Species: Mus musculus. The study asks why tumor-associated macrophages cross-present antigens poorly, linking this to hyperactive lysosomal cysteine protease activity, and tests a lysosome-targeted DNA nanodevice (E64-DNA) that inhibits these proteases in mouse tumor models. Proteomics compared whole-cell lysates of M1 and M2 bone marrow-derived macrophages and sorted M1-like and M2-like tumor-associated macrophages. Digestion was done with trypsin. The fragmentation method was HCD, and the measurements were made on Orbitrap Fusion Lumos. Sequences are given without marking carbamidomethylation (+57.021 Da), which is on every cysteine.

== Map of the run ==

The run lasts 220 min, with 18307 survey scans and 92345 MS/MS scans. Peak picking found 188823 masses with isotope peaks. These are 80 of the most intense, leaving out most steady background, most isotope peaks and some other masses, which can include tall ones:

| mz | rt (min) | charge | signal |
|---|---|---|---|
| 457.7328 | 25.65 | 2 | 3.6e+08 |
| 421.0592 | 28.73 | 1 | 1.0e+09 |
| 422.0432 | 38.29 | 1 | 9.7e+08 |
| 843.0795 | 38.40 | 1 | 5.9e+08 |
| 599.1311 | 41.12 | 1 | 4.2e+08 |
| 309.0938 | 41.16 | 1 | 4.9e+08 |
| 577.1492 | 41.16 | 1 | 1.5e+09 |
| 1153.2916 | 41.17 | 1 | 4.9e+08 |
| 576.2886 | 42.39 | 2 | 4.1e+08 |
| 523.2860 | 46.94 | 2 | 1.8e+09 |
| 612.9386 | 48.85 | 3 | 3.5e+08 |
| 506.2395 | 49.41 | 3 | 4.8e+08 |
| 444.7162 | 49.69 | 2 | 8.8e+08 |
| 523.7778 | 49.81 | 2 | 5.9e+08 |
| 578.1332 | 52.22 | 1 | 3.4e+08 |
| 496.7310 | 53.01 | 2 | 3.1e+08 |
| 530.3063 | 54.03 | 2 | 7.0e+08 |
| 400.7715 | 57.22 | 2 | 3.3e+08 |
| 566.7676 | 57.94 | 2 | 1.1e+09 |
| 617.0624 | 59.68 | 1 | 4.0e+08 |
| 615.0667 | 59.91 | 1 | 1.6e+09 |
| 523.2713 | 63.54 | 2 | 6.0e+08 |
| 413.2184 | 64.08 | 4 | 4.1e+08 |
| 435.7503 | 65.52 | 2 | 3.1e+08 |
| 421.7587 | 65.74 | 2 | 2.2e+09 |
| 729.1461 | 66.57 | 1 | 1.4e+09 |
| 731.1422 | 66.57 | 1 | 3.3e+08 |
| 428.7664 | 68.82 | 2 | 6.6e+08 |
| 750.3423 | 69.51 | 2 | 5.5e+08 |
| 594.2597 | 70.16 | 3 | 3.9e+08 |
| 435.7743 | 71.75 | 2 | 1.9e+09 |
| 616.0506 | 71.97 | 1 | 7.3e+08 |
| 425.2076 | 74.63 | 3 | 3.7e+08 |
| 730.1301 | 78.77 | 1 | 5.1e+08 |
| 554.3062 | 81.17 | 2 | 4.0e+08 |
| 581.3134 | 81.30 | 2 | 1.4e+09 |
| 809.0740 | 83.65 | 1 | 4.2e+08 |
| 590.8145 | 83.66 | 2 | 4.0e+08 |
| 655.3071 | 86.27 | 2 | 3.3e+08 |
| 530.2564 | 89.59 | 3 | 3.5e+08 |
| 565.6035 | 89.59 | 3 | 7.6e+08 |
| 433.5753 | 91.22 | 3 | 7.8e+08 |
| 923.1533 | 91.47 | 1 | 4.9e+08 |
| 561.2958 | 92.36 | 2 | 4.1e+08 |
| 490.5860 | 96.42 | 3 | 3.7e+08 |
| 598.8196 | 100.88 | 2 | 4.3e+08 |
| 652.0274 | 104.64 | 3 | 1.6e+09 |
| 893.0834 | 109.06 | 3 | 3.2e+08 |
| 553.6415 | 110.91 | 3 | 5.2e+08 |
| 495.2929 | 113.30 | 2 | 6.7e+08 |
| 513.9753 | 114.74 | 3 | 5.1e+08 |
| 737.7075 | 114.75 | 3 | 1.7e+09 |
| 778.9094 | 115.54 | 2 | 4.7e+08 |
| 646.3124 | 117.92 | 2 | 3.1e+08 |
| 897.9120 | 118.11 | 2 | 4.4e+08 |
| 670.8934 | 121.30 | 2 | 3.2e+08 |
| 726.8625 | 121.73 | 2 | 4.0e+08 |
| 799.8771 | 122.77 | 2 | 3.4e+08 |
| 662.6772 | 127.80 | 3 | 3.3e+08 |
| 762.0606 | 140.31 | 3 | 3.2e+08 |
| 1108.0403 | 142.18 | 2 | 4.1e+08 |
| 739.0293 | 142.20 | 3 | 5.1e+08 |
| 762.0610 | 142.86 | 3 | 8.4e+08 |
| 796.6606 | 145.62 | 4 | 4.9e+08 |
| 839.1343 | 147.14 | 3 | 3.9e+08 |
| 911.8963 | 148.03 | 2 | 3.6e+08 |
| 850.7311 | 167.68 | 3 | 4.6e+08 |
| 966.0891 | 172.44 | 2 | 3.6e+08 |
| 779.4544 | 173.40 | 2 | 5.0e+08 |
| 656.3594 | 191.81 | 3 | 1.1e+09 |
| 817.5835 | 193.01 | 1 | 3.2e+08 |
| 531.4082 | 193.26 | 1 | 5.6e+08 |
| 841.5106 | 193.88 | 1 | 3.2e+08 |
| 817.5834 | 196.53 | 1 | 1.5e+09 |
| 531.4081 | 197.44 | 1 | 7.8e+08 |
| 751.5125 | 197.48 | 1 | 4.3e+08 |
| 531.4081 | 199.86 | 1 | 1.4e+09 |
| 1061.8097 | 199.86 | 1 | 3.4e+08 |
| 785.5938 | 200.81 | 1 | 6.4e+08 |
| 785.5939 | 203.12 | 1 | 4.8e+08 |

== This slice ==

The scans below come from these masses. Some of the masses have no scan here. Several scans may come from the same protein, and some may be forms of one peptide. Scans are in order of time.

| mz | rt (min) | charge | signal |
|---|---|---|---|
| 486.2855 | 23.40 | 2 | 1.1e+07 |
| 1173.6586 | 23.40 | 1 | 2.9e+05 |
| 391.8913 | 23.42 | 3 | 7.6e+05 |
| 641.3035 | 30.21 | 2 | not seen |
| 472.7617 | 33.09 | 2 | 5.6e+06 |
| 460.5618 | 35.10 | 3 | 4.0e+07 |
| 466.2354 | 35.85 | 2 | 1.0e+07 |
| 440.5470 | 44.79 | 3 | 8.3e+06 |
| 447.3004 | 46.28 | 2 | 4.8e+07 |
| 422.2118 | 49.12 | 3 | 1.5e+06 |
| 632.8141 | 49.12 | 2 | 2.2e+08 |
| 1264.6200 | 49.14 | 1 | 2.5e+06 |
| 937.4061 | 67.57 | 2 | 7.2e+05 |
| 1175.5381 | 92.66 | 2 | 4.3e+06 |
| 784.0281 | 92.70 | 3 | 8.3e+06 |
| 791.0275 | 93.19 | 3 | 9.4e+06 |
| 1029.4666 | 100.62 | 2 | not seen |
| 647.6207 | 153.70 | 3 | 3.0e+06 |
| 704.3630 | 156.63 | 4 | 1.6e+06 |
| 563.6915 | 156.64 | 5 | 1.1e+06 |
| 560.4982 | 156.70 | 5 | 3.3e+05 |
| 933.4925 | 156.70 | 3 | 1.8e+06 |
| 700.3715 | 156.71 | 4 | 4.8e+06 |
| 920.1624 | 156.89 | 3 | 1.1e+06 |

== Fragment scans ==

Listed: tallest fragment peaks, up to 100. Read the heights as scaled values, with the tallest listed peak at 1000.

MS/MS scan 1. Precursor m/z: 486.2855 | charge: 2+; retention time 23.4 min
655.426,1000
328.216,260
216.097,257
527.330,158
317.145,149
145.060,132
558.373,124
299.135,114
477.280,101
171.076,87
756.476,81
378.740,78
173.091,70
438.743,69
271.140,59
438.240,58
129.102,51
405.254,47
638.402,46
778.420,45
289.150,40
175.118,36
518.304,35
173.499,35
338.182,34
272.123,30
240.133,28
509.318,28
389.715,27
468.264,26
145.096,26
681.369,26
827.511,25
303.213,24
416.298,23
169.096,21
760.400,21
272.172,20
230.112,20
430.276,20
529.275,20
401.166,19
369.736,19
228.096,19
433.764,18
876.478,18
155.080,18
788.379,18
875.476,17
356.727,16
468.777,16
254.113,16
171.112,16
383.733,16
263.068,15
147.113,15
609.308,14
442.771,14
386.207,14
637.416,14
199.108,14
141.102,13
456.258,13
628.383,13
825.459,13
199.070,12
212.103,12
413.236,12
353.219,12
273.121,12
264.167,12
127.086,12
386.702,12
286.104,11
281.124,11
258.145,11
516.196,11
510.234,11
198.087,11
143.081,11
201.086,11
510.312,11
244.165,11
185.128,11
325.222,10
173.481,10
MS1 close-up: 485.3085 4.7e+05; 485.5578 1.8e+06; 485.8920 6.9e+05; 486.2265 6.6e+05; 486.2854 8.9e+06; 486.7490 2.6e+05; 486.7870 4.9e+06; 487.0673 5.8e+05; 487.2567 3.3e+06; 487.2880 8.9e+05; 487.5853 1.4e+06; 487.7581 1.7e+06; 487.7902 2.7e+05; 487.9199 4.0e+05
Annotation:
m/z 655.426: y_6
m/z 328.216: y_6(2+)
m/z 216.097: b_3
m/z 317.145: b_4
m/z 145.060: b_2
m/z 558.373: y_5
m/z 299.135: b_4-H2O
m/z 477.280: precursor-H2O(2+)
m/z 756.476: y_7
m/z 378.740: y_7(2+)
m/z 173.091: internal AT
m/z 129.102: y_1-H2O
m/z 405.254: y_8-H2O(2+)
m/z 638.402: y_6-NH3
m/z 289.150: a_4
m/z 240.133: internal PAA
m/z 509.318: internal PAAIR
m/z 145.096: internal AT-CO
m/z 827.511: y_8
m/z 303.213: y_2
m/z 416.298: y_3
m/z 169.096: internal PA
m/z 230.112: internal GAT
m/z 369.736: y_7-H2O(2+)
m/z 433.764: y_9-H2O(2+)
m/z 155.080: internal AT-H2O
m/z 171.112: internal TP-CO
m/z 147.113: y_1
m/z 442.771: y_9(2+)
m/z 199.108: internal TP
m/z 141.102: internal PA-CO
m/z 825.459: b_9
m/z 212.103: internal GAT-H2O
m/z 413.236: b_9(2+)
m/z 353.219: internal PAAI
m/z 198.087: b_3-H2O
m/z 143.081: internal AA
m/z 185.128: internal AI
Peptide matches:
  SGATPAAIRK: 99%
Source protein: Macrophage-capping protein (Capg, Q99LB4)

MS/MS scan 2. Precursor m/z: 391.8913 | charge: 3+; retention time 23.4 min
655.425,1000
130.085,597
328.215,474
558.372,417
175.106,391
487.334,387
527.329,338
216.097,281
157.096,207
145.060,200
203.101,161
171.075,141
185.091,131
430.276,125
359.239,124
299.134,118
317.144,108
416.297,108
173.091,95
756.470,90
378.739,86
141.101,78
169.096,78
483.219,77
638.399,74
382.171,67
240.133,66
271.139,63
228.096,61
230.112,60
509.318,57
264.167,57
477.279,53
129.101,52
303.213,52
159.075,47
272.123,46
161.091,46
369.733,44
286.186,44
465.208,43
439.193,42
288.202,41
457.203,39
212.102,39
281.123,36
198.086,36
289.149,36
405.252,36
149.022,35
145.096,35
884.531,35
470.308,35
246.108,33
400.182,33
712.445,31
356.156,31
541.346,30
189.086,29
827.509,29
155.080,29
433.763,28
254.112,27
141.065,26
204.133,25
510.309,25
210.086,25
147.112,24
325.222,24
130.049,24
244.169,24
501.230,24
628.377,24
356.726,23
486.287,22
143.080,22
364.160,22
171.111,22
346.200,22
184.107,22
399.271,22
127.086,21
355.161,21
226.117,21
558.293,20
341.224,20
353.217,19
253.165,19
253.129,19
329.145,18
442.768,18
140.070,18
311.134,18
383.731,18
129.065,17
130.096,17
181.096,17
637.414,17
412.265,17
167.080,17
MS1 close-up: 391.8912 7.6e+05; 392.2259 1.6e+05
Compared with scan 1, this peptide measures about 202.10 Da heavier. The two peak together, so the shorter may have broken off the longer in the ion source. Shared peaks include that scan's y_3, y_5, y_6, y_6(2+), y_7, y_7(2+), y_8 and y_9(2+).
Annotation:
m/z 655.425: y_6
m/z 130.085: y_1-NH3
m/z 328.215: y_6(2+)
m/z 558.372: y_5
m/z 175.106: a_2
m/z 487.334: y_4
m/z 216.097: internal SGA
m/z 145.060: internal SG
m/z 203.101: b_2
m/z 171.075: internal TS-H2O
m/z 185.091: b_2-H2O
m/z 317.144: internal TSGA
m/z 416.297: y_3
m/z 173.091: internal AT
m/z 756.470: y_7
m/z 378.739: y_7(2+)
m/z 141.101: internal PA-CO
m/z 169.096: internal PA
m/z 638.399: y_6-NH3
m/z 240.133: internal PAA
m/z 228.096: internal TSG-H2O
m/z 230.112: internal GAT
m/z 509.318: internal PAAIR
m/z 477.279: y_10-H2O(2+)
m/z 129.101: y_1-H2O
m/z 303.213: y_2
m/z 272.123: b_3-H2O
m/z 161.091: internal TS-CO
m/z 369.733: y_7-H2O(2+)
m/z 286.186: y_2-NH3
m/z 212.102: internal GAT-H2O
m/z 198.086: internal SGA-H2O
m/z 405.252: y_8-H2O(2+)
m/z 145.096: internal AT-CO
m/z 884.531: y_9
m/z 470.308: y_4-NH3
m/z 246.108: internal TSG
m/z 400.182: b_5-H2O
m/z 541.346: y_5-NH3
m/z 189.086: internal TS
m/z 827.509: y_8
m/z 155.080: internal AT-H2O
m/z 433.763: y_9-H2O(2+)
m/z 147.112: y_1
m/z 244.169: y_4(2+)
m/z 501.230: b_6-H2O
m/z 486.287: y_10(2+)
m/z 143.080: internal AA
m/z 399.271: y_3-NH3
m/z 353.217: internal PAAI
m/z 329.145: b_4-H2O
m/z 442.768: y_9(2+)
m/z 129.065: internal GA
m/z 412.265: internal AAIR
Peptide matches:
  TTSGATPAAIRK: 99%
Source protein: Macrophage-capping protein (Capg, Q99LB4)

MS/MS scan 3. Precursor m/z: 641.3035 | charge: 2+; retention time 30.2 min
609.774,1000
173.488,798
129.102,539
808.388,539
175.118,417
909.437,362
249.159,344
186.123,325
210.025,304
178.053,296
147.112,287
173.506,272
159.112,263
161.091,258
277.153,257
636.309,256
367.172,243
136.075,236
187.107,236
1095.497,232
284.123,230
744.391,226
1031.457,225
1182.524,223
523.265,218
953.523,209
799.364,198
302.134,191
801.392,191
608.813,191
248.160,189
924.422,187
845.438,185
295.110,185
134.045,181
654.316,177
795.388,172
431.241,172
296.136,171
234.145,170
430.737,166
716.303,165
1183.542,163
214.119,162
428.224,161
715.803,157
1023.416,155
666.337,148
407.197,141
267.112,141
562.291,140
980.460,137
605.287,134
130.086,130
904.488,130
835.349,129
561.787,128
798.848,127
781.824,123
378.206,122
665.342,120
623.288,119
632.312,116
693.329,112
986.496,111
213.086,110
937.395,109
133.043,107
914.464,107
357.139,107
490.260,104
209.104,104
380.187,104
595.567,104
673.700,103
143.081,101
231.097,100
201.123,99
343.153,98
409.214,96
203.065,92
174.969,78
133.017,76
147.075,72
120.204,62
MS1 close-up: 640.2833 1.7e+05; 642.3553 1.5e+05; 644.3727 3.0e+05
Annotation:
m/z 129.102: y_1-H2O
m/z 808.388: y_7
m/z 909.437: y_8
m/z 147.112: y_1
m/z 159.112: a_2
m/z 187.107: b_2
m/z 1095.497: y_10
m/z 284.123: b_3-H2O
m/z 744.391: y_7-CH4SO
m/z 1182.524: y_11
m/z 302.134: b_3
m/z 248.160: y_2
m/z 845.438: y_8-CH4SO
m/z 980.460: y_9
m/z 605.287: y_5-H2O
m/z 130.086: y_1-NH3
Peptide matches:
  VSDATGQM(ox)N(deam)LTK: 90%
  VSDATGQ(deam)M(ox)NLTK: 10%
Source protein: Macrophage-capping protein (Capg, Q99LB4)

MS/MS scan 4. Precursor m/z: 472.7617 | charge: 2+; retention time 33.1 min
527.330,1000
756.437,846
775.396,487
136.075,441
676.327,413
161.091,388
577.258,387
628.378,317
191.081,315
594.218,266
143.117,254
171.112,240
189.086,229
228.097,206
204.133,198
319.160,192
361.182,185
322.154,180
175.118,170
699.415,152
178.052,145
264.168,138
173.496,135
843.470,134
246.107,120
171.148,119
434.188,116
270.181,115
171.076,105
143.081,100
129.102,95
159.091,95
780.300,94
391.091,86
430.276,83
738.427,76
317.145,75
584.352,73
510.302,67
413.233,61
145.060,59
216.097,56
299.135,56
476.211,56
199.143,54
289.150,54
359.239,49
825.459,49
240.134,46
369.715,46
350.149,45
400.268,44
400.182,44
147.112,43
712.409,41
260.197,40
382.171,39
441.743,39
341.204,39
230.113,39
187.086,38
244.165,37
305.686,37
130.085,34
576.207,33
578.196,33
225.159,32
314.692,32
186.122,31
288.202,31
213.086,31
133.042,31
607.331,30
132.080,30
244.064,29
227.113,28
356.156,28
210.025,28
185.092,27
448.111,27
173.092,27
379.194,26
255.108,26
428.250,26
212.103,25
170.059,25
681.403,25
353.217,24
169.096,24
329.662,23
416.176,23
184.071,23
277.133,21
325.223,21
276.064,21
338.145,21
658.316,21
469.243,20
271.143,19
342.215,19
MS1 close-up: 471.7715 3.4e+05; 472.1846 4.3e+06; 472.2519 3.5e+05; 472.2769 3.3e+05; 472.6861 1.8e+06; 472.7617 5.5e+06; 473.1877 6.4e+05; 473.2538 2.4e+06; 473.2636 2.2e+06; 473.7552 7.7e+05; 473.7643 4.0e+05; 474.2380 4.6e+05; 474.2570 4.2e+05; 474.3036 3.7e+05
Annotation:
m/z 527.330: y_5
m/z 756.437: y_8
m/z 161.091: a_2
m/z 628.378: y_6
m/z 189.086: b_2
m/z 228.097: b_3-H2O
m/z 175.118: y_1
m/z 699.415: y_7
m/z 264.168: y_5(2+)
m/z 843.470: y_9
m/z 246.107: b_3
m/z 171.076: b_2-H2O
m/z 143.081: internal AA
m/z 430.276: y_4
m/z 738.427: y_8-H2O
m/z 317.145: b_4
m/z 510.302: y_5-NH3
m/z 413.233: y_9-H2O(2+)
m/z 145.060: internal SG
m/z 216.097: internal SGA
m/z 299.135: b_4-H2O
m/z 289.150: a_4
m/z 359.239: y_3
m/z 825.459: y_9-H2O
m/z 240.134: internal PAA
m/z 369.715: y_8-H2O(2+)
m/z 400.182: b_5-H2O
m/z 341.204: y_7-H2O(2+)
m/z 230.113: internal GAT
m/z 305.686: y_6-H2O(2+)
m/z 314.692: y_6(2+)
m/z 288.202: y_2
m/z 173.092: internal AT
m/z 212.103: internal GAT-H2O
m/z 681.403: y_7-H2O
m/z 353.217: internal PAAI
m/z 169.096: internal PA
m/z 342.215: y_3-NH3
Peptide matches:
  TSGATPAAIR: 99%
Source protein: Macrophage-capping protein (Capg, Q99LB4)

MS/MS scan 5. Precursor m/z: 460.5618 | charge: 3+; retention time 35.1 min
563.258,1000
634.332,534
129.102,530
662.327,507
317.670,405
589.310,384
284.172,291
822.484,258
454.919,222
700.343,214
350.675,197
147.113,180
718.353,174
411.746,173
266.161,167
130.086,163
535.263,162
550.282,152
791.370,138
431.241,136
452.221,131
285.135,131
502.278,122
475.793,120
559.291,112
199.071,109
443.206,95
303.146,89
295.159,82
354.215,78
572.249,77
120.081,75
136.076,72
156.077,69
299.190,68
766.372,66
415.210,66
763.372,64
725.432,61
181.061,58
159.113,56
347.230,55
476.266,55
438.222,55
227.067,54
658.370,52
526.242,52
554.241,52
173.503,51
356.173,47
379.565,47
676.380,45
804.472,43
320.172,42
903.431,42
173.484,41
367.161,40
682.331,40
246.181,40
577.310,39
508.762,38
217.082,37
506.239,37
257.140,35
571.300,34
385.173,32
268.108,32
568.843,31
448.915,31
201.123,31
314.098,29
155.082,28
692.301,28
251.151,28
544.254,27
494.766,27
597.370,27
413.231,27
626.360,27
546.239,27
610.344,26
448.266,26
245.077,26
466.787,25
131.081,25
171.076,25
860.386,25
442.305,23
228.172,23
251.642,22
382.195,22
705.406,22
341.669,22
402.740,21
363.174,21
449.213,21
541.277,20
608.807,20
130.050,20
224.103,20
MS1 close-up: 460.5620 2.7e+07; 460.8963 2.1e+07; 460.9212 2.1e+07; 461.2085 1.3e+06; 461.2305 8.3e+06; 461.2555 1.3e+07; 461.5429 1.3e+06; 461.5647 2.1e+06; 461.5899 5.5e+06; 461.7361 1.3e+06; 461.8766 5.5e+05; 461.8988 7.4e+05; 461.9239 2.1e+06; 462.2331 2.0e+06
Annotation:
m/z 563.258: b_5
m/z 634.332: a_6
m/z 129.102: y_1-H2O
m/z 662.327: b_6
m/z 589.310: y_5
m/z 284.172: y_2
m/z 700.343: y_6-H2O
m/z 350.675: y_6-H2O(2+)
m/z 147.113: y_1
m/z 718.353: y_6
m/z 266.161: y_2-H2O
m/z 130.086: y_1-NH3
m/z 535.263: a_5
m/z 791.370: b_7
m/z 431.241: y_3
m/z 285.135: internal FH
m/z 502.278: y_4
m/z 199.071: internal ES-H2O
m/z 443.206: internal SAFH
m/z 303.146: b_2-NH3
m/z 295.159: y_5(2+)
m/z 120.081: imm F
m/z 136.076: imm Y
m/z 763.372: a_7
m/z 356.173: internal AFH
m/z 320.172: b_2
m/z 217.082: internal ES
m/z 506.239: b_4
m/z 257.140: internal FH-CO
m/z 571.300: y_5-H2O
m/z 413.231: y_3-H2O
m/z 860.386: b_8-H2O
m/z 251.642: y_4(2+)
m/z 449.213: b_3
m/z 608.807: y_11(2+)
Peptide matches:
  YREGGVESAFHK: 99%
Source protein: Macrophage-capping protein (Capg, Q99LB4)
Probable second peptide in the scan: EDSVKPGAHLTVK, charge 3, m/z 460.92; its peaks: b_2 245.077, y_2 246.181, y_3 347.230, y_5 597.370, y_7 725.432, y_8 822.484

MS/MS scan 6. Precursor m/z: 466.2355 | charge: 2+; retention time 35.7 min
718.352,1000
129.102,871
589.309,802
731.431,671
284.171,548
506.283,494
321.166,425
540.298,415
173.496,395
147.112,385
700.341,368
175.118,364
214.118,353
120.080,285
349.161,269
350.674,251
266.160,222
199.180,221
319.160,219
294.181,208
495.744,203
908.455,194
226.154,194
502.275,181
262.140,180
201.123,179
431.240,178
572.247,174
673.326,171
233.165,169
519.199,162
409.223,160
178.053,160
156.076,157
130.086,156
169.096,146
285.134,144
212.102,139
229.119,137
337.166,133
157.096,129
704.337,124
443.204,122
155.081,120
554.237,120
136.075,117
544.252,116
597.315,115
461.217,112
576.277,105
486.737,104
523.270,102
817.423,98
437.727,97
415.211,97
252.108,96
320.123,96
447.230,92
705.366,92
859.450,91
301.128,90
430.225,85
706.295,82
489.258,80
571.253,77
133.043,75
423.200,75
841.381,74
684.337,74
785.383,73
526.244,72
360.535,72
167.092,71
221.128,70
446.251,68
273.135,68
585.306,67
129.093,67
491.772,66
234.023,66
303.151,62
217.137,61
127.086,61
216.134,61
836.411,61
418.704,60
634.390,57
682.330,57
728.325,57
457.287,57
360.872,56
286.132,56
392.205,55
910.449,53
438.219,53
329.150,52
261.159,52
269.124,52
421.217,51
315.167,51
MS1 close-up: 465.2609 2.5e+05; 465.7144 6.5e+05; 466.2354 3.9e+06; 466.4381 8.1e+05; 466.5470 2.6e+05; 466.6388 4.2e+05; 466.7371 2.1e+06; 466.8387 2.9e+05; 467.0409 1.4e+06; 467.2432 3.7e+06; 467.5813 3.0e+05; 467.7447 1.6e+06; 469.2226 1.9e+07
Relative to scan 5, the neutral mass is about 448.21 Da lighter. Shared peaks include scan 5's y_1, y_2, y_3, y_4, y_5 and y_6. Shifted by that mass: scan 5's b_6 to 214.118 (b_3 here).
Annotation:
m/z 718.352: y_6
m/z 129.102: y_1-H2O
m/z 589.309: y_5
m/z 284.171: y_2
m/z 147.112: y_1
m/z 700.341: y_6-H2O
m/z 214.118: b_3
m/z 120.080: imm F
m/z 350.674: y_6-H2O(2+)
m/z 266.160: y_2-H2O
m/z 502.275: y_4
m/z 431.240: y_3
m/z 130.086: y_1-NH3
m/z 443.204: internal SAFH
m/z 817.423: y_7
m/z 437.727: y_8(2+)
Peptide matches:
  GGVESAFHK: 99%
Source protein: Macrophage-capping protein (Capg, Q99LB4)

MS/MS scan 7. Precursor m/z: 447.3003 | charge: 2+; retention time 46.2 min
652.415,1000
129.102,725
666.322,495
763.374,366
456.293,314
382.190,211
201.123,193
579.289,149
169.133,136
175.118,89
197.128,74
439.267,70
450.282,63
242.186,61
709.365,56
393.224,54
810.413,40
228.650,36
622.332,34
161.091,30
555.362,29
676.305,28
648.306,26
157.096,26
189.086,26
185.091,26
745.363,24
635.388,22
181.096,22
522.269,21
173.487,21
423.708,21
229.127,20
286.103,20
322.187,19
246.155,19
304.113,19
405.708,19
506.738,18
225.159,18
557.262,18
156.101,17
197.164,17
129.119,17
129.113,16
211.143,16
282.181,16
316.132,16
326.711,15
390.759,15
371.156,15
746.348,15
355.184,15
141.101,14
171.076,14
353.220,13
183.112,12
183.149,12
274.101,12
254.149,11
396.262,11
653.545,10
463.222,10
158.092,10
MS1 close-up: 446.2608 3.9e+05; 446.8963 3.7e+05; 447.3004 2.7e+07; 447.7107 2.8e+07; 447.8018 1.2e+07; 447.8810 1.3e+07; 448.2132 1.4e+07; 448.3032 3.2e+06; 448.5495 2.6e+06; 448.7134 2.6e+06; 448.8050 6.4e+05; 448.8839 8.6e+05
Annotation:
m/z 652.415: y_6
m/z 456.293: y_4
m/z 175.118: y_1
m/z 439.267: y_4-NH3
m/z 242.186: b_2
m/z 228.650: y_4(2+)
m/z 555.362: y_5
m/z 635.388: y_6-NH3
m/z 229.127: y_2-NH3
m/z 246.155: y_2
m/z 225.159: b_2-NH3
m/z 129.113: imm R
m/z 211.143: b_4-NH3(2+)
m/z 282.181: internal PIA
m/z 326.711: y_6(2+)
m/z 390.759: y_7(2+)
m/z 158.092: y_1-NH3
Peptide matches:
  LKPVPIAR: 99%
Source protein: Macrophage-capping protein (Capg, Q99LB4)
Probable second peptide in the scan: MPSGEFAR, charge 2, m/z 447.71; its peaks: b_3 316.132, y_3 393.224, y_4 522.269, y_5 579.289, y_6 666.322, y_7 763.374

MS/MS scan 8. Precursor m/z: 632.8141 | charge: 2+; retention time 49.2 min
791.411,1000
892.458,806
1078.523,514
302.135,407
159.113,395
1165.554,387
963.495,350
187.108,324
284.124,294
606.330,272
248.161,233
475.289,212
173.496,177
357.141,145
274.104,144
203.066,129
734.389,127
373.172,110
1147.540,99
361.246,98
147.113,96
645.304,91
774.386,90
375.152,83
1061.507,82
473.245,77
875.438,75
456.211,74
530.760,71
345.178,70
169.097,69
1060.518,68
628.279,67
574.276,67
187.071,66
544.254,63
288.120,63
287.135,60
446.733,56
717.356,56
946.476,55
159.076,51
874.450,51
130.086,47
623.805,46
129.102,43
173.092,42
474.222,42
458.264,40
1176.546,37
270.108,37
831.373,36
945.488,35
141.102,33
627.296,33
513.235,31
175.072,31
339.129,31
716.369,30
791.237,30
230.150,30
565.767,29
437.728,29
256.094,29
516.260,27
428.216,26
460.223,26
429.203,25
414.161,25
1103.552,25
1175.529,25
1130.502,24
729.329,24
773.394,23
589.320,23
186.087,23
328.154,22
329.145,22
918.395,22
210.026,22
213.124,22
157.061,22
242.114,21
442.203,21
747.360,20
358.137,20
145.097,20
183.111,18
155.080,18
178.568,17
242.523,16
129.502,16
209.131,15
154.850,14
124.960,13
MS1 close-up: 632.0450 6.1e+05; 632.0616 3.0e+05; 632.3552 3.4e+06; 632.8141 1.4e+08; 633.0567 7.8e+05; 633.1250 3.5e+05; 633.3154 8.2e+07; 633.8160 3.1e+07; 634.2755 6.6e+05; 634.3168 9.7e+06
Against scan 3, this peptide measures about 16.98 Da lighter. The peaks in common include that scan's b_2, b_3, y_1 and y_2. Shifted by that mass: scan 3's y_7 to 791.411, y_8 to 892.458, y_9 to 963.495, y_10 to 1078.523, y_11 to 1165.554.
Annotation:
m/z 791.411: y_7
m/z 892.458: y_8
m/z 1078.523: y_10
m/z 302.135: b_3
m/z 159.113: a_2
m/z 1165.554: y_11
m/z 963.495: y_9
m/z 187.108: b_2
m/z 284.124: b_3-H2O
m/z 606.330: y_5
m/z 248.161: y_2
m/z 475.289: y_4
m/z 274.104: internal SDA
m/z 203.066: internal SD
m/z 734.389: y_6
m/z 373.172: b_4
m/z 1147.540: y_11-H2O
m/z 361.246: y_3
m/z 147.113: y_1
m/z 774.386: y_7-NH3
m/z 375.152: internal SDAT
m/z 473.245: y_9-H2O(2+)
m/z 875.438: y_8-NH3
m/z 456.211: b_5-H2O
m/z 530.760: y_10-H2O(2+)
m/z 345.178: a_4
m/z 169.097: b_2-H2O
m/z 1060.518: y_10-H2O
m/z 574.276: y_11-H2O(2+)
m/z 187.071: internal DA
m/z 288.120: internal DAT
m/z 287.135: internal TGQ
m/z 446.733: y_8(2+)
m/z 717.356: y_6-NH3
m/z 946.476: y_9-NH3
m/z 159.076: internal TG
m/z 874.450: y_8-H2O
m/z 130.086: y_1-NH3
m/z 623.805: precursor-H2O(2+)
m/z 129.102: y_1-H2O
m/z 173.092: internal AT
m/z 474.222: b_5
m/z 458.264: y_4-NH3
m/z 270.108: internal DAT-H2O
m/z 945.488: y_9-H2O
m/z 513.235: b_6-H2O
m/z 175.072: internal SD-CO
m/z 230.150: y_2-H2O
m/z 437.728: y_8-H2O(2+)
m/z 256.094: internal SDA-H2O
m/z 460.223: internal MNLT
m/z 773.394: y_7-H2O
m/z 186.087: internal GQ
m/z 145.097: internal AT-CO
m/z 155.080: internal AT-H2O
Peptide matches:
  VSDATGQMNLTK: 99%
Source protein: Macrophage-capping protein (Capg, Q99LB4)

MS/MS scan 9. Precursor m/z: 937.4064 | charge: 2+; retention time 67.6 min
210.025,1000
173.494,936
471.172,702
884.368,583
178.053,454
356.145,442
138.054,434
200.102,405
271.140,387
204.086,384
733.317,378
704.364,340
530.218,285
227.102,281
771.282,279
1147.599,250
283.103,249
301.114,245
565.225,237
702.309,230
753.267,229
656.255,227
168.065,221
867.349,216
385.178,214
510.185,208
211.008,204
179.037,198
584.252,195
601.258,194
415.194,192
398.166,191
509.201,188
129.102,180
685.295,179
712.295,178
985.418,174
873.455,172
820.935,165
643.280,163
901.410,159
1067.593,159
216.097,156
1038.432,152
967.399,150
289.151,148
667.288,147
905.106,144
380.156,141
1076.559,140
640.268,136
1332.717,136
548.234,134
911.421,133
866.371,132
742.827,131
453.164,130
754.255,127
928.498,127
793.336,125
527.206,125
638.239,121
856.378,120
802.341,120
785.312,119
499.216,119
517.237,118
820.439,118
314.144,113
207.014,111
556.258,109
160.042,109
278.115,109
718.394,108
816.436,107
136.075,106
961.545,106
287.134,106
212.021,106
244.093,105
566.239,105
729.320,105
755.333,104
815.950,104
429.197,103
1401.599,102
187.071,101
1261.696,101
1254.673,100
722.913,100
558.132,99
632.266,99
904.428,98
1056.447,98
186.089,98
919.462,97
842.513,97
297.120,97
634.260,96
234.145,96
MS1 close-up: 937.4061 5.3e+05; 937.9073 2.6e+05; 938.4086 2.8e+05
Annotation:
m/z 471.172: internal PEED
m/z 884.368: b_8
m/z 356.145: internal PEE
m/z 271.140: y_3-H2O
m/z 771.282: b_7
m/z 283.103: b_3-H2O
m/z 301.114: b_3
m/z 753.267: b_7-H2O
m/z 656.255: b_6
m/z 867.349: b_8-NH3
m/z 510.185: b_5-NH3
m/z 415.194: internal QTNA
m/z 398.166: b_4
m/z 509.201: b_5-H2O
m/z 985.418: b_9
m/z 1038.432: b_10-H2O
m/z 967.399: b_9-H2O
m/z 289.151: y_3
m/z 380.156: b_4-H2O
m/z 754.255: b_7-NH3
m/z 527.206: b_5
m/z 638.239: b_6-H2O
m/z 499.216: a_5
m/z 314.144: internal NAQ
m/z 287.134: internal TNA
m/z 187.071: b_2
m/z 1056.447: b_10
Peptide matches:
  EGNPEEDITADQTNAQAA: 99%
Source protein: Macrophage-capping protein (Capg, Q99LB4)

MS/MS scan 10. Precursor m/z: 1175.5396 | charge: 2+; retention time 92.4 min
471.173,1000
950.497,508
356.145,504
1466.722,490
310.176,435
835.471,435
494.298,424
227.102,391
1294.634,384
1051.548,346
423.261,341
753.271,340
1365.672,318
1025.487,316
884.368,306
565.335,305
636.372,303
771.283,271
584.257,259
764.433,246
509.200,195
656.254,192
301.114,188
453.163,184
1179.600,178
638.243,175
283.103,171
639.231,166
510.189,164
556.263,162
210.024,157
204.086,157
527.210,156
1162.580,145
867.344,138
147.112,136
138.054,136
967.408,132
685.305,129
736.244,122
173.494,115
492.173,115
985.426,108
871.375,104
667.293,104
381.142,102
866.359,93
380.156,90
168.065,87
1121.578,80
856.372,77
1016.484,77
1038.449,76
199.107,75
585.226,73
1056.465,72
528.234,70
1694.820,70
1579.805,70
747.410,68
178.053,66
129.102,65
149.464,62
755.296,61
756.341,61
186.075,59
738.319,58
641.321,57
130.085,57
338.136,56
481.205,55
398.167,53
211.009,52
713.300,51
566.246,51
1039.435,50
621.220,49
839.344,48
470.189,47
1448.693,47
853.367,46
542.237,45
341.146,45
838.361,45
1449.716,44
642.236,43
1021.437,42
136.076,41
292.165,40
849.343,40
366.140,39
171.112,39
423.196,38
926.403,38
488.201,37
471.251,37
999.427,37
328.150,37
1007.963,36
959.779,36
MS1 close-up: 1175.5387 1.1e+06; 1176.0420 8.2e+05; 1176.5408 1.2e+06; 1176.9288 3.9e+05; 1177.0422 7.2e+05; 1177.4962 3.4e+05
Compared with scan 9, the neutral mass is about 476.27 Da heavier. The peaks in common include scan 9's b_3, b_4, b_5, b_6, b_7, b_8, b_9 and b_10.
Annotation:
m/z 471.173: internal PEED
m/z 950.497: y_9
m/z 356.145: internal PEE
m/z 1466.722: y_14
m/z 310.176: y_2
m/z 835.471: y_8
m/z 494.298: y_4
m/z 227.102: internal PE
m/z 1294.634: y_12
m/z 1051.548: y_10
m/z 423.261: y_3
m/z 753.271: b_7-H2O
m/z 1365.672: y_13
m/z 1025.487: y_19(2+)
m/z 884.368: b_8
m/z 565.335: y_5
m/z 636.372: y_6
m/z 771.283: b_7
m/z 584.257: internal PEEDI
m/z 764.433: y_7
m/z 509.200: b_5-H2O
m/z 656.254: b_6
m/z 301.114: b_3
m/z 1179.600: y_11
m/z 638.243: b_6-H2O
m/z 283.103: b_3-H2O
m/z 639.231: b_6-NH3
m/z 510.189: b_5-NH3
m/z 527.210: b_5
m/z 1162.580: y_11-NH3
m/z 867.344: b_8-NH3
m/z 147.112: y_1
m/z 967.408: b_9-H2O
m/z 685.305: internal PEEDIT
m/z 985.426: b_9
m/z 381.142: b_4-NH3
m/z 866.359: b_8-H2O
m/z 380.156: b_4-H2O
m/z 856.372: a_8
m/z 1016.484: y_19-H2O(2+)
m/z 1038.449: b_10-H2O
m/z 199.107: internal PE-CO
m/z 1056.465: b_10
m/z 1694.820: y_16
m/z 1579.805: y_15
m/z 747.410: y_7-NH3
m/z 129.102: y_1-H2O
m/z 130.085: y_1-NH3
m/z 338.136: internal PEE-H2O
m/z 398.167: b_4
m/z 1039.435: b_10-NH3
m/z 470.189: internal NPEE
m/z 1448.693: y_14-H2O
m/z 341.146: internal NPE
m/z 136.076: imm Y
m/z 292.165: y_2-H2O
Peptide matches:
  EGNPEEDITADQTN(deam)AQAAALYK: 99%
Source protein: Macrophage-capping protein (Capg, Q99LB4)

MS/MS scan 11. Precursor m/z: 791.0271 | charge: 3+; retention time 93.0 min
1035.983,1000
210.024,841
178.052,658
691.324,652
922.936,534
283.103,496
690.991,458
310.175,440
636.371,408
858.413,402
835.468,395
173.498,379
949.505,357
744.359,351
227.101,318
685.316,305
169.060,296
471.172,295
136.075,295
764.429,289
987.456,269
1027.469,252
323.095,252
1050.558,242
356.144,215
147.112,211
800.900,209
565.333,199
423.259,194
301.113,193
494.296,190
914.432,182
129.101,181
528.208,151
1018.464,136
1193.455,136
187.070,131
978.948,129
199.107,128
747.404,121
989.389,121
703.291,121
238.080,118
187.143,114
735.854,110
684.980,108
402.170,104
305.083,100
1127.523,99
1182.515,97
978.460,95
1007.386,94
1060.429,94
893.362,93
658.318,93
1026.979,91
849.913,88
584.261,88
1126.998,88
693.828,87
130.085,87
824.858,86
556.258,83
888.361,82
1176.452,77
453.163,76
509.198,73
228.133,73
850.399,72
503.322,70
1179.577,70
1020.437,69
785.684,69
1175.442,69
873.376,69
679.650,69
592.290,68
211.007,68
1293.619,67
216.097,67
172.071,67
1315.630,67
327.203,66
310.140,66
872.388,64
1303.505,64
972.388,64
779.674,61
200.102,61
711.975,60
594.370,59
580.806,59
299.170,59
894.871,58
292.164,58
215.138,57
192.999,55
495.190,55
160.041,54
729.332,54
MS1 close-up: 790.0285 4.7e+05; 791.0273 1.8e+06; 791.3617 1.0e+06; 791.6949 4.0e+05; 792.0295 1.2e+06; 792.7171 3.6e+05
Compared with scan 10, this peptide measures about 20.99 Da heavier. Shared peaks include scan 10's y_1, y_2, y_3, y_4, y_5, y_6, y_7 and y_8. Moved by the same mass, divided by the ion's charge: scan 10's y_12 to 1315.630, y_19(2+) to 1035.983.
Annotation:
m/z 1035.983: y_19(2+)
m/z 691.324: y_19(3+) iso1
m/z 922.936: y_17(2+)
m/z 283.103: b_3-H2O
m/z 690.991: y_19(3+)
m/z 310.175: y_2
m/z 636.371: y_6
m/z 858.413: y_16(2+)
m/z 835.468: y_8
m/z 949.505: y_9
m/z 744.359: y_14(2+)
m/z 227.101: internal PE
m/z 685.316: y_13-NH3(2+)
m/z 169.060: b_2-H2O
m/z 471.172: internal PEED
m/z 136.075: imm Y
m/z 764.429: y_7
m/z 987.456: y_18(2+)
m/z 1027.469: y_19-NH3(2+)
m/z 1050.558: y_10
m/z 356.144: internal PEE
m/z 147.112: y_1
m/z 800.900: y_15(2+)
m/z 565.333: y_5
m/z 423.259: y_3
m/z 301.113: b_3
m/z 494.296: y_4
m/z 129.101: y_1-H2O
m/z 1193.455: b_11
m/z 187.070: b_2
m/z 978.948: y_18-NH3(2+)
m/z 199.107: internal PE-CO
m/z 747.404: y_7-NH3
m/z 187.143: internal IT-CO
m/z 978.460: y_18-H2O(2+)
m/z 658.318: y_12(2+)
m/z 1026.979: y_19-H2O(2+)
m/z 693.828: y_13(2+)
m/z 130.085: y_1-NH3
m/z 1176.452: b_11-H2O iso1
m/z 509.198: b_5-H2O
m/z 1175.442: b_11-H2O
m/z 216.097: internal TN
m/z 172.071: internal GN
m/z 1315.630: y_12
m/z 327.203: internal AAAL
m/z 1303.505: b_12-H2O
m/z 200.102: internal AQ
m/z 580.806: y_11-H2O(2+)
m/z 292.164: y_2-H2O
m/z 215.138: internal IT
Peptide matches:
  EGNPEEDITADQTNAQAAALYK with a sodium ion in place of a proton (+21.982 Da); the site is not settled: 90%
Source protein: Macrophage-capping protein (Capg, Q99LB4)

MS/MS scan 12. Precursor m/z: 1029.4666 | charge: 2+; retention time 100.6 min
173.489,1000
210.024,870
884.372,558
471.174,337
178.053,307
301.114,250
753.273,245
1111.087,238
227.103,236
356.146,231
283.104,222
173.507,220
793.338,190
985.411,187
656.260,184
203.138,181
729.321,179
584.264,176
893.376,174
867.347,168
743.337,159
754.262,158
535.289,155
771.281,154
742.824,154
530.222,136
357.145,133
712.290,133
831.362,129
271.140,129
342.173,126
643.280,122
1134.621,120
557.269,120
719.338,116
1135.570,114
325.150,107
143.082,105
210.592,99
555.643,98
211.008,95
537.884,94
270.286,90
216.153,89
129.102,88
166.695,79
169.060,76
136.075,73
Against scan 9, this peptide measures about 184.12 Da heavier. The peaks in common include scan 9's b_3, b_6, b_7, b_8 and b_9.
Annotation:
m/z 884.372: b_8
m/z 471.174: internal PEED
m/z 301.114: b_3
m/z 753.273: b_7-H2O
m/z 356.146: internal PEE
m/z 283.104: b_3-H2O
m/z 985.411: b_9
m/z 656.260: b_6
m/z 203.138: y_2
m/z 867.347: b_8-NH3
m/z 754.262: b_7-NH3
m/z 771.281: b_7
m/z 271.140: internal AQA
m/z 169.060: b_2-H2O
Peptide matches:
  EGNPEEDITADQTNAQAAAL: 90%
Source protein: Macrophage-capping protein (Capg, Q99LB4)

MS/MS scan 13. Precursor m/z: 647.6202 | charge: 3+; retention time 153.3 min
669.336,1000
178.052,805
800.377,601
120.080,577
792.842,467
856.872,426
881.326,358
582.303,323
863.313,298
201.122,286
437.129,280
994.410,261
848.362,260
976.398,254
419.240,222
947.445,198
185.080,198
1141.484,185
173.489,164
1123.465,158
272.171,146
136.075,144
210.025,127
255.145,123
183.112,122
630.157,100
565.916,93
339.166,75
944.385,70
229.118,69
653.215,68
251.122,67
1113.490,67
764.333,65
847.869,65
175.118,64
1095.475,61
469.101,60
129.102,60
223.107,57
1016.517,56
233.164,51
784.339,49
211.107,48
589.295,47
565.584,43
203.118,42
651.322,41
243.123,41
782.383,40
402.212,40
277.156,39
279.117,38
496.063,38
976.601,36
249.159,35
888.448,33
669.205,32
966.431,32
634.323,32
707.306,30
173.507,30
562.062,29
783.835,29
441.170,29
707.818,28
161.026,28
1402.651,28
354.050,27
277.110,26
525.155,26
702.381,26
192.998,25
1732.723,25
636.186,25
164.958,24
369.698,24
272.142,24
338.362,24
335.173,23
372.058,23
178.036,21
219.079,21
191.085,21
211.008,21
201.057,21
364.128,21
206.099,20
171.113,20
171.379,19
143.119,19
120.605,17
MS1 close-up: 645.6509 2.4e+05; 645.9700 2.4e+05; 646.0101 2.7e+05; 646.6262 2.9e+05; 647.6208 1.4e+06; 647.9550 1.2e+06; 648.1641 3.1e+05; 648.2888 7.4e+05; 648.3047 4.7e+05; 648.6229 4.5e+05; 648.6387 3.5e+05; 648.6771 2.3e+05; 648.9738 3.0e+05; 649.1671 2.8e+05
Annotation:
m/z 669.336: y_5
m/z 800.377: y_6
m/z 120.080: imm F
m/z 792.842: y_13(2+)
m/z 856.872: y_14(2+)
m/z 881.326: b_8
m/z 582.303: y_4
m/z 863.313: b_8-H2O
m/z 201.122: a_2
m/z 994.410: b_9
m/z 848.362: y_14-NH3(2+)
m/z 976.398: b_9-H2O
m/z 419.240: y_3
m/z 947.445: y_7
m/z 1141.484: b_10
m/z 1123.465: b_10-H2O
m/z 272.171: y_2
m/z 136.075: imm Y
m/z 255.145: y_2-NH3
m/z 339.166: b_3-H2O
m/z 229.118: b_2
m/z 251.122: internal FM-CO
m/z 1113.490: a_10
m/z 764.333: y_12(2+)
m/z 847.869: y_14-H2O(2+)
m/z 175.118: y_1
m/z 784.339: y_13-H2O(2+) iso1
m/z 211.107: b_2-H2O
m/z 651.322: y_5-H2O
m/z 402.212: y_3-NH3
m/z 279.117: internal FM
m/z 707.306: y_11(2+)
m/z 783.835: y_13-H2O(2+)
m/z 335.173: y_5(2+)
m/z 219.079: internal MS
m/z 191.085: internal MS-CO
Peptide matches:
  EVQGNESDLFMSYFPR plus a sodium ion in place of a proton (+21.982 Da), site not determined: 90%
Source protein: Macrophage-capping protein (Capg, Q99LB4)

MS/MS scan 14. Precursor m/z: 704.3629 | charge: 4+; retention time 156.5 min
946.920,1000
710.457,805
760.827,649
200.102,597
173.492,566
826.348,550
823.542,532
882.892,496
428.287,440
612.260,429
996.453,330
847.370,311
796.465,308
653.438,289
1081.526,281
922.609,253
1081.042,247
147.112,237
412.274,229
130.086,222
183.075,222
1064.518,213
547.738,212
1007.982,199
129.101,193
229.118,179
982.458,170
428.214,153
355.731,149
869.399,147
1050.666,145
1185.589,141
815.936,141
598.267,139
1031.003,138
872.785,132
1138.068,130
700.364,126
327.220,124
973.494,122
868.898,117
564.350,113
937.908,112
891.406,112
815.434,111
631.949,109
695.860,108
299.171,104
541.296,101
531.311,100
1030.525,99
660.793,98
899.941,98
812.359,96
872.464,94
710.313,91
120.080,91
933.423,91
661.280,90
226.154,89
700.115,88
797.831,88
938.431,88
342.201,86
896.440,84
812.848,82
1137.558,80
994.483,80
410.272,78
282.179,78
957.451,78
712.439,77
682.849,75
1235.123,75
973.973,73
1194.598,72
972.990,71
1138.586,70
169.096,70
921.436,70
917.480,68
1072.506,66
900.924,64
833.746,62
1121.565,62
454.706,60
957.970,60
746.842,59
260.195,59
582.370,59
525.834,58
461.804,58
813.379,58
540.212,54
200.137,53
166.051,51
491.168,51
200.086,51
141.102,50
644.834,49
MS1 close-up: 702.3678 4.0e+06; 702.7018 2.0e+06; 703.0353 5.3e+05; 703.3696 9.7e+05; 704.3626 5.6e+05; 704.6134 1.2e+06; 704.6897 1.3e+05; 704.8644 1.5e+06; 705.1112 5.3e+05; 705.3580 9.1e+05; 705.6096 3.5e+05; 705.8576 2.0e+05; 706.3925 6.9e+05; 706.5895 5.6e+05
Annotation:
m/z 710.457: y_7
m/z 200.102: b_2
m/z 823.542: y_8
m/z 428.287: y_4
m/z 796.465: y_15(2+)
m/z 653.438: y_6
m/z 922.609: y_9
m/z 1081.042: y_20(2+)
m/z 147.112: y_1
m/z 412.274: y_8(2+)
m/z 130.086: y_1-NH3
m/z 183.075: b_2-NH3
m/z 129.101: y_1-H2O
m/z 428.214: b_4
m/z 355.731: y_7(2+)
m/z 1050.666: y_10
m/z 1185.589: y_22-NH3(2+)
m/z 1138.068: y_21(2+) iso1
m/z 700.364: precursor-NH3(4+) iso1
m/z 327.220: y_6(2+)
m/z 973.494: y_18(2+) iso1
m/z 299.171: b_3
m/z 541.296: b_5
m/z 531.311: y_15(3+)
m/z 1030.525: y_19(2+)
m/z 872.464: y_24(3+)
m/z 700.115: precursor-NH3(4+)
m/z 342.201: internal VEI
m/z 1137.558: y_21(2+)
m/z 282.179: internal PAL
m/z 972.990: y_18(2+)
m/z 1072.506: y_20-NH3(2+)
m/z 260.195: y_2
m/z 582.370: y_11(2+)
m/z 525.834: y_10(2+)
m/z 461.804: y_9(2+)
Peptide matches:
  AQVEIITDGEEPAEMIQVLGPKPALK, carrying a calcium ion in place of two protons (+37.947 Da) at an undetermined site: 90%
Source protein: Macrophage-capping protein (Capg, Q99LB4)

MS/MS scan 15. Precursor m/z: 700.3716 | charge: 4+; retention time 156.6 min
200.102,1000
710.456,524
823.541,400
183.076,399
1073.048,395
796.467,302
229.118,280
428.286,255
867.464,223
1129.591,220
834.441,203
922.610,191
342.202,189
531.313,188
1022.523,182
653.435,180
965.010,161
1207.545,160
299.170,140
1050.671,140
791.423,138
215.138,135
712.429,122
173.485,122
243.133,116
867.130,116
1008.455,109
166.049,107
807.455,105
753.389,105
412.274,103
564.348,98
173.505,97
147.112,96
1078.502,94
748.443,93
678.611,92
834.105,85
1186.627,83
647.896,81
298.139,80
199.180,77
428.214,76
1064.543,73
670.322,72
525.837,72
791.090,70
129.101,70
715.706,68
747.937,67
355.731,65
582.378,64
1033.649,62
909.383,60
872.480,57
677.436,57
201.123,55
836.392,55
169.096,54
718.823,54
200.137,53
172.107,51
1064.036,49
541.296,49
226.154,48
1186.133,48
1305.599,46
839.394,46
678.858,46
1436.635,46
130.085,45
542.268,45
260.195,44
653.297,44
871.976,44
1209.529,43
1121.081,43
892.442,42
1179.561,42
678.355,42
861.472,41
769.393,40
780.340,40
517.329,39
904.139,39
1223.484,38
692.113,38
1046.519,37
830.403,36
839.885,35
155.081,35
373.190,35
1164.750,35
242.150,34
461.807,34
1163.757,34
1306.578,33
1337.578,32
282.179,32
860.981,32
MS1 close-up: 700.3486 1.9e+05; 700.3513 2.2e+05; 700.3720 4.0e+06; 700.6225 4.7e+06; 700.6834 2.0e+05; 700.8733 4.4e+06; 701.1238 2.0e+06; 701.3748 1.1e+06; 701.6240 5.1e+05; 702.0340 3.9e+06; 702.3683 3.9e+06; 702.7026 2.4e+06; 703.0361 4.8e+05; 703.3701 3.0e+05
Relative to scan 14, this peptide measures about 15.97 Da lighter. The peaks in common include scan 14's y_8(2+), y_9, y_9(2+), y_10, y_10(2+), y_11(2+), y_15(2+) and y_15(3+). Shifted by that mass, divided by the ion's charge: that scan's y_18(2+) to 965.010, y_19(2+) to 1022.523, y_20(2+) to 1073.048, y_21(2+) to 1129.591, y_24(3+) to 867.130.
Annotation:
m/z 200.102: b_2
m/z 710.456: y_7
m/z 823.541: y_8
m/z 183.076: b_2-NH3
m/z 1073.048: y_20(2+)
m/z 796.467: y_15(2+)
m/z 229.118: internal VE
m/z 428.286: y_4
m/z 867.464: y_24(3+) iso1
m/z 1129.591: y_21(2+)
m/z 834.441: y_23(3+) iso1
m/z 922.610: y_9
m/z 342.202: internal VEI
m/z 531.313: y_15(3+)
m/z 1022.523: y_19(2+)
m/z 653.435: y_6
m/z 965.010: y_18(2+)
m/z 1207.545: b_11
m/z 299.170: b_3
m/z 1050.671: y_10
m/z 791.423: y_22(3+) iso1
m/z 215.138: internal IT
m/z 712.429: y_13(2+)
m/z 243.133: internal EI
m/z 867.130: y_24(3+)
m/z 753.389: y_21(3+)
m/z 412.274: y_8(2+)
m/z 147.112: y_1
m/z 1078.502: b_10
m/z 748.443: y_14(2+) iso1
m/z 834.105: y_23(3+)
m/z 1186.627: y_22(2+) iso1
m/z 647.896: y_12(2+)
m/z 298.139: internal EPA
m/z 428.214: b_4
m/z 1064.543: y_20-NH3(2+)
m/z 670.322: internal PAEMIQ
m/z 525.837: y_10(2+)
m/z 791.090: y_22(3+)
m/z 129.101: y_1-H2O
m/z 715.706: y_20(3+)
m/z 747.937: y_14(2+)
m/z 355.731: y_7(2+)
m/z 582.378: y_11(2+)
m/z 1033.649: y_10-NH3
m/z 201.123: internal VE-CO
m/z 169.096: internal PA
m/z 172.107: a_2
m/z 1064.036: y_20-H2O(2+)
m/z 541.296: b_5
m/z 226.154: internal PK
m/z 1186.133: y_22(2+)
m/z 130.085: y_1-NH3
m/z 542.268: internal PAEMI
m/z 260.195: y_2
m/z 1121.081: y_21-NH3(2+)
m/z 517.329: y_10-NH3(2+)
m/z 155.081: internal GP
m/z 373.190: internal MIQ
m/z 242.150: internal IQ
m/z 461.807: y_9(2+)
m/z 1163.757: y_11
m/z 282.179: internal PAL
m/z 860.981: y_16(2+)
Peptide matches:
  AQVEIITDGEEPAEMIQVLGPKPALK + a sodium ion in place of a proton (+21.982 Da) (site open): 90%
Source protein: Macrophage-capping protein (Capg, Q99LB4)

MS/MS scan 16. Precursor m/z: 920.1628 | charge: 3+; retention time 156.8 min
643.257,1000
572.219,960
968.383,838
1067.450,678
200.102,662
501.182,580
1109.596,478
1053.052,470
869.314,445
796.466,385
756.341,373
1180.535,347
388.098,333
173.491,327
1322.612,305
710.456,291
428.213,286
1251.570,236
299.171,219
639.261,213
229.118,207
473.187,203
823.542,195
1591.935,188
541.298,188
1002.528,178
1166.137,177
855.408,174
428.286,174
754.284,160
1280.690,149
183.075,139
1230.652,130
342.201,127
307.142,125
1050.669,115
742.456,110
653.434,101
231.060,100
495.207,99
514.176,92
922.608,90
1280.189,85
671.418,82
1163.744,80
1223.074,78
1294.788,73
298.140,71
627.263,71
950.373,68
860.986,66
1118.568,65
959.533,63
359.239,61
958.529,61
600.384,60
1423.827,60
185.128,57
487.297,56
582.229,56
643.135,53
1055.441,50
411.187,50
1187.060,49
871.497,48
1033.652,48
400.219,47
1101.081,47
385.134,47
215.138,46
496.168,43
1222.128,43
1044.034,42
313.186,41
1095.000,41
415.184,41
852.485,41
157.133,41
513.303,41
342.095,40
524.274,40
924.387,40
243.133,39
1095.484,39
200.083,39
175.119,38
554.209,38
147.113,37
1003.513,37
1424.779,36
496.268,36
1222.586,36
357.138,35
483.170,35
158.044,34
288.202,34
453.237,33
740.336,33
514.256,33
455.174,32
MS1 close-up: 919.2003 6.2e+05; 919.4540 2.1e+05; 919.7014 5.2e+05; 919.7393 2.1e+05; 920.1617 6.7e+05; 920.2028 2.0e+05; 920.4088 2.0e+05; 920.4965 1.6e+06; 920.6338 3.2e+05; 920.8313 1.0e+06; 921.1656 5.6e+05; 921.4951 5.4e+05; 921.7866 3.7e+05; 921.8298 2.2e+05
Relative to scan 15, the neutral mass is about 39.99 Da lighter. The peaks in common include scan 15's y_6, y_7, y_8, y_9, y_10, y_11, y_15(2+) and y_16(2+). Moved by the same mass, divided by the ion's charge: scan 15's y_19(2+) to 1002.528, y_20(2+) to 1053.052, y_21(2+) to 1109.596, y_22(2+) to 1166.137.
Annotation:
m/z 200.102: b_2
m/z 1109.596: y_21(2+)
m/z 1053.052: y_20(2+)
m/z 796.466: y_15(2+)
m/z 710.456: y_7
m/z 428.213: b_4
m/z 299.171: b_3
m/z 823.542: y_8
m/z 1591.935: y_15
m/z 541.298: b_5
m/z 1002.528: y_19(2+)
m/z 1166.137: y_22(2+)
m/z 428.286: y_4
m/z 1280.690: y_24(2+) iso1
m/z 183.075: b_2-NH3
m/z 1230.652: y_23(2+)
m/z 342.201: internal VEI
m/z 1050.669: y_10
m/z 653.434: y_6
m/z 922.608: y_9
m/z 1280.189: y_24(2+)
m/z 1163.744: y_11
m/z 1294.788: y_12
m/z 298.140: internal EPA
m/z 860.986: y_16(2+)
m/z 1423.827: y_13
m/z 411.187: b_4-NH3
m/z 1033.652: y_10-NH3
m/z 400.219: a_4
m/z 1101.081: y_21-NH3(2+)
m/z 385.134: internal TD(-h2o)GE
m/z 1222.128: y_23-NH3(2+)
m/z 1044.034: y_20-H2O(2+)
m/z 513.303: a_5
m/z 524.274: b_5-NH3
m/z 147.113: y_1
Peptide matches:
  AQVEIITD(-h2o)GEEPAEMIQVLGPKPALK: 70%
  AQVEIITDGE(-h2o)EPAEMIQVLGPKPALK: 15%
Source protein: Macrophage-capping protein (Capg, Q99LB4)

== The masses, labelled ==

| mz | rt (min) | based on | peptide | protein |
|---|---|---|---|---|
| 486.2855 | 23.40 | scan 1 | SGATPAAIRK | Capg |
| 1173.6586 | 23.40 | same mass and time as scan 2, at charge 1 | TTSGATPAAIRK | Capg |
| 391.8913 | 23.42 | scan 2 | TTSGATPAAIRK | Capg |
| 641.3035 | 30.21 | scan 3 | VSDATGQM(ox)N(deam)LTK (site uncertain) | Capg |
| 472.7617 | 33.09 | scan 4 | TSGATPAAIR | Capg |
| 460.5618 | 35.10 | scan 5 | YREGGVESAFHK | Capg |
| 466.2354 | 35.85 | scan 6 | GGVESAFHK | Capg |
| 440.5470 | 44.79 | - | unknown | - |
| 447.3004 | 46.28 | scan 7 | LKPVPIAR | Capg |
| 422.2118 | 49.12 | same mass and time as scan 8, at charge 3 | VSDATGQMNLTK | Capg |
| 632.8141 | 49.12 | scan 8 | VSDATGQMNLTK | Capg |
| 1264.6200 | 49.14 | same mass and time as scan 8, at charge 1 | VSDATGQMNLTK | Capg |
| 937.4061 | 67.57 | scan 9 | EGNPEEDITADQTNAQAA | Capg |
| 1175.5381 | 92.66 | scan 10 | EGNPEEDITADQTN(deam)AQAAALYK | Capg |
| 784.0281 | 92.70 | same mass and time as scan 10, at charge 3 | EGNPEEDITADQTN(deam)AQAAALYK | Capg |
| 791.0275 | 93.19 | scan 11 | EGNPEEDITADQTNAQAAALYK, carrying a sodium ion in place of a proton (+21.982 Da) at an undetermined site | Capg |
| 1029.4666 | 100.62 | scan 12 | EGNPEEDITADQTNAQAAAL | Capg |
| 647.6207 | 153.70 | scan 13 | EVQGNESDLFMSYFPR and a sodium ion in place of a proton (+21.982 Da), position not fixed by the fragments | Capg |
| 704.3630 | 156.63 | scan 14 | AQVEIITDGEEPAEMIQVLGPKPALK + a calcium ion in place of two protons (+37.947 Da) (site open) | Capg |
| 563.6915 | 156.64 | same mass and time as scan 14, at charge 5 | AQVEIITDGEEPAEMIQVLGPKPALK with a calcium ion in place of two protons (+37.947 Da); the site is not settled | Capg |
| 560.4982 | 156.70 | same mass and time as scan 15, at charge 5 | AQVEIITDGEEPAEMIQVLGPKPALK with a sodium ion in place of a proton (+21.982 Da); the site is not settled | Capg |
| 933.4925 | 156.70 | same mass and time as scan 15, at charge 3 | AQVEIITDGEEPAEMIQVLGPKPALK with a sodium ion in place of a proton (+21.982 Da); the site is not settled | Capg |
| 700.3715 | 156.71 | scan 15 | AQVEIITDGEEPAEMIQVLGPKPALK with a sodium ion in place of a proton (+21.982 Da) (unlocalised) | Capg |
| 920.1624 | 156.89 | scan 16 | AQVEIITD(-h2o)GEEPAEMIQVLGPKPALK (site uncertain) | Capg |

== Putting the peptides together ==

- Scans 1, 2, 3, 4, 5, 6, 7, 8, 9, 10, 11, 12, 13, 14, 15 and 16: 12 peptides of Macrophage-capping protein (Capg, Q99LB4). These scans cover residues 29-36, 97-112, 116-139 and 207-266 of its 349 residues.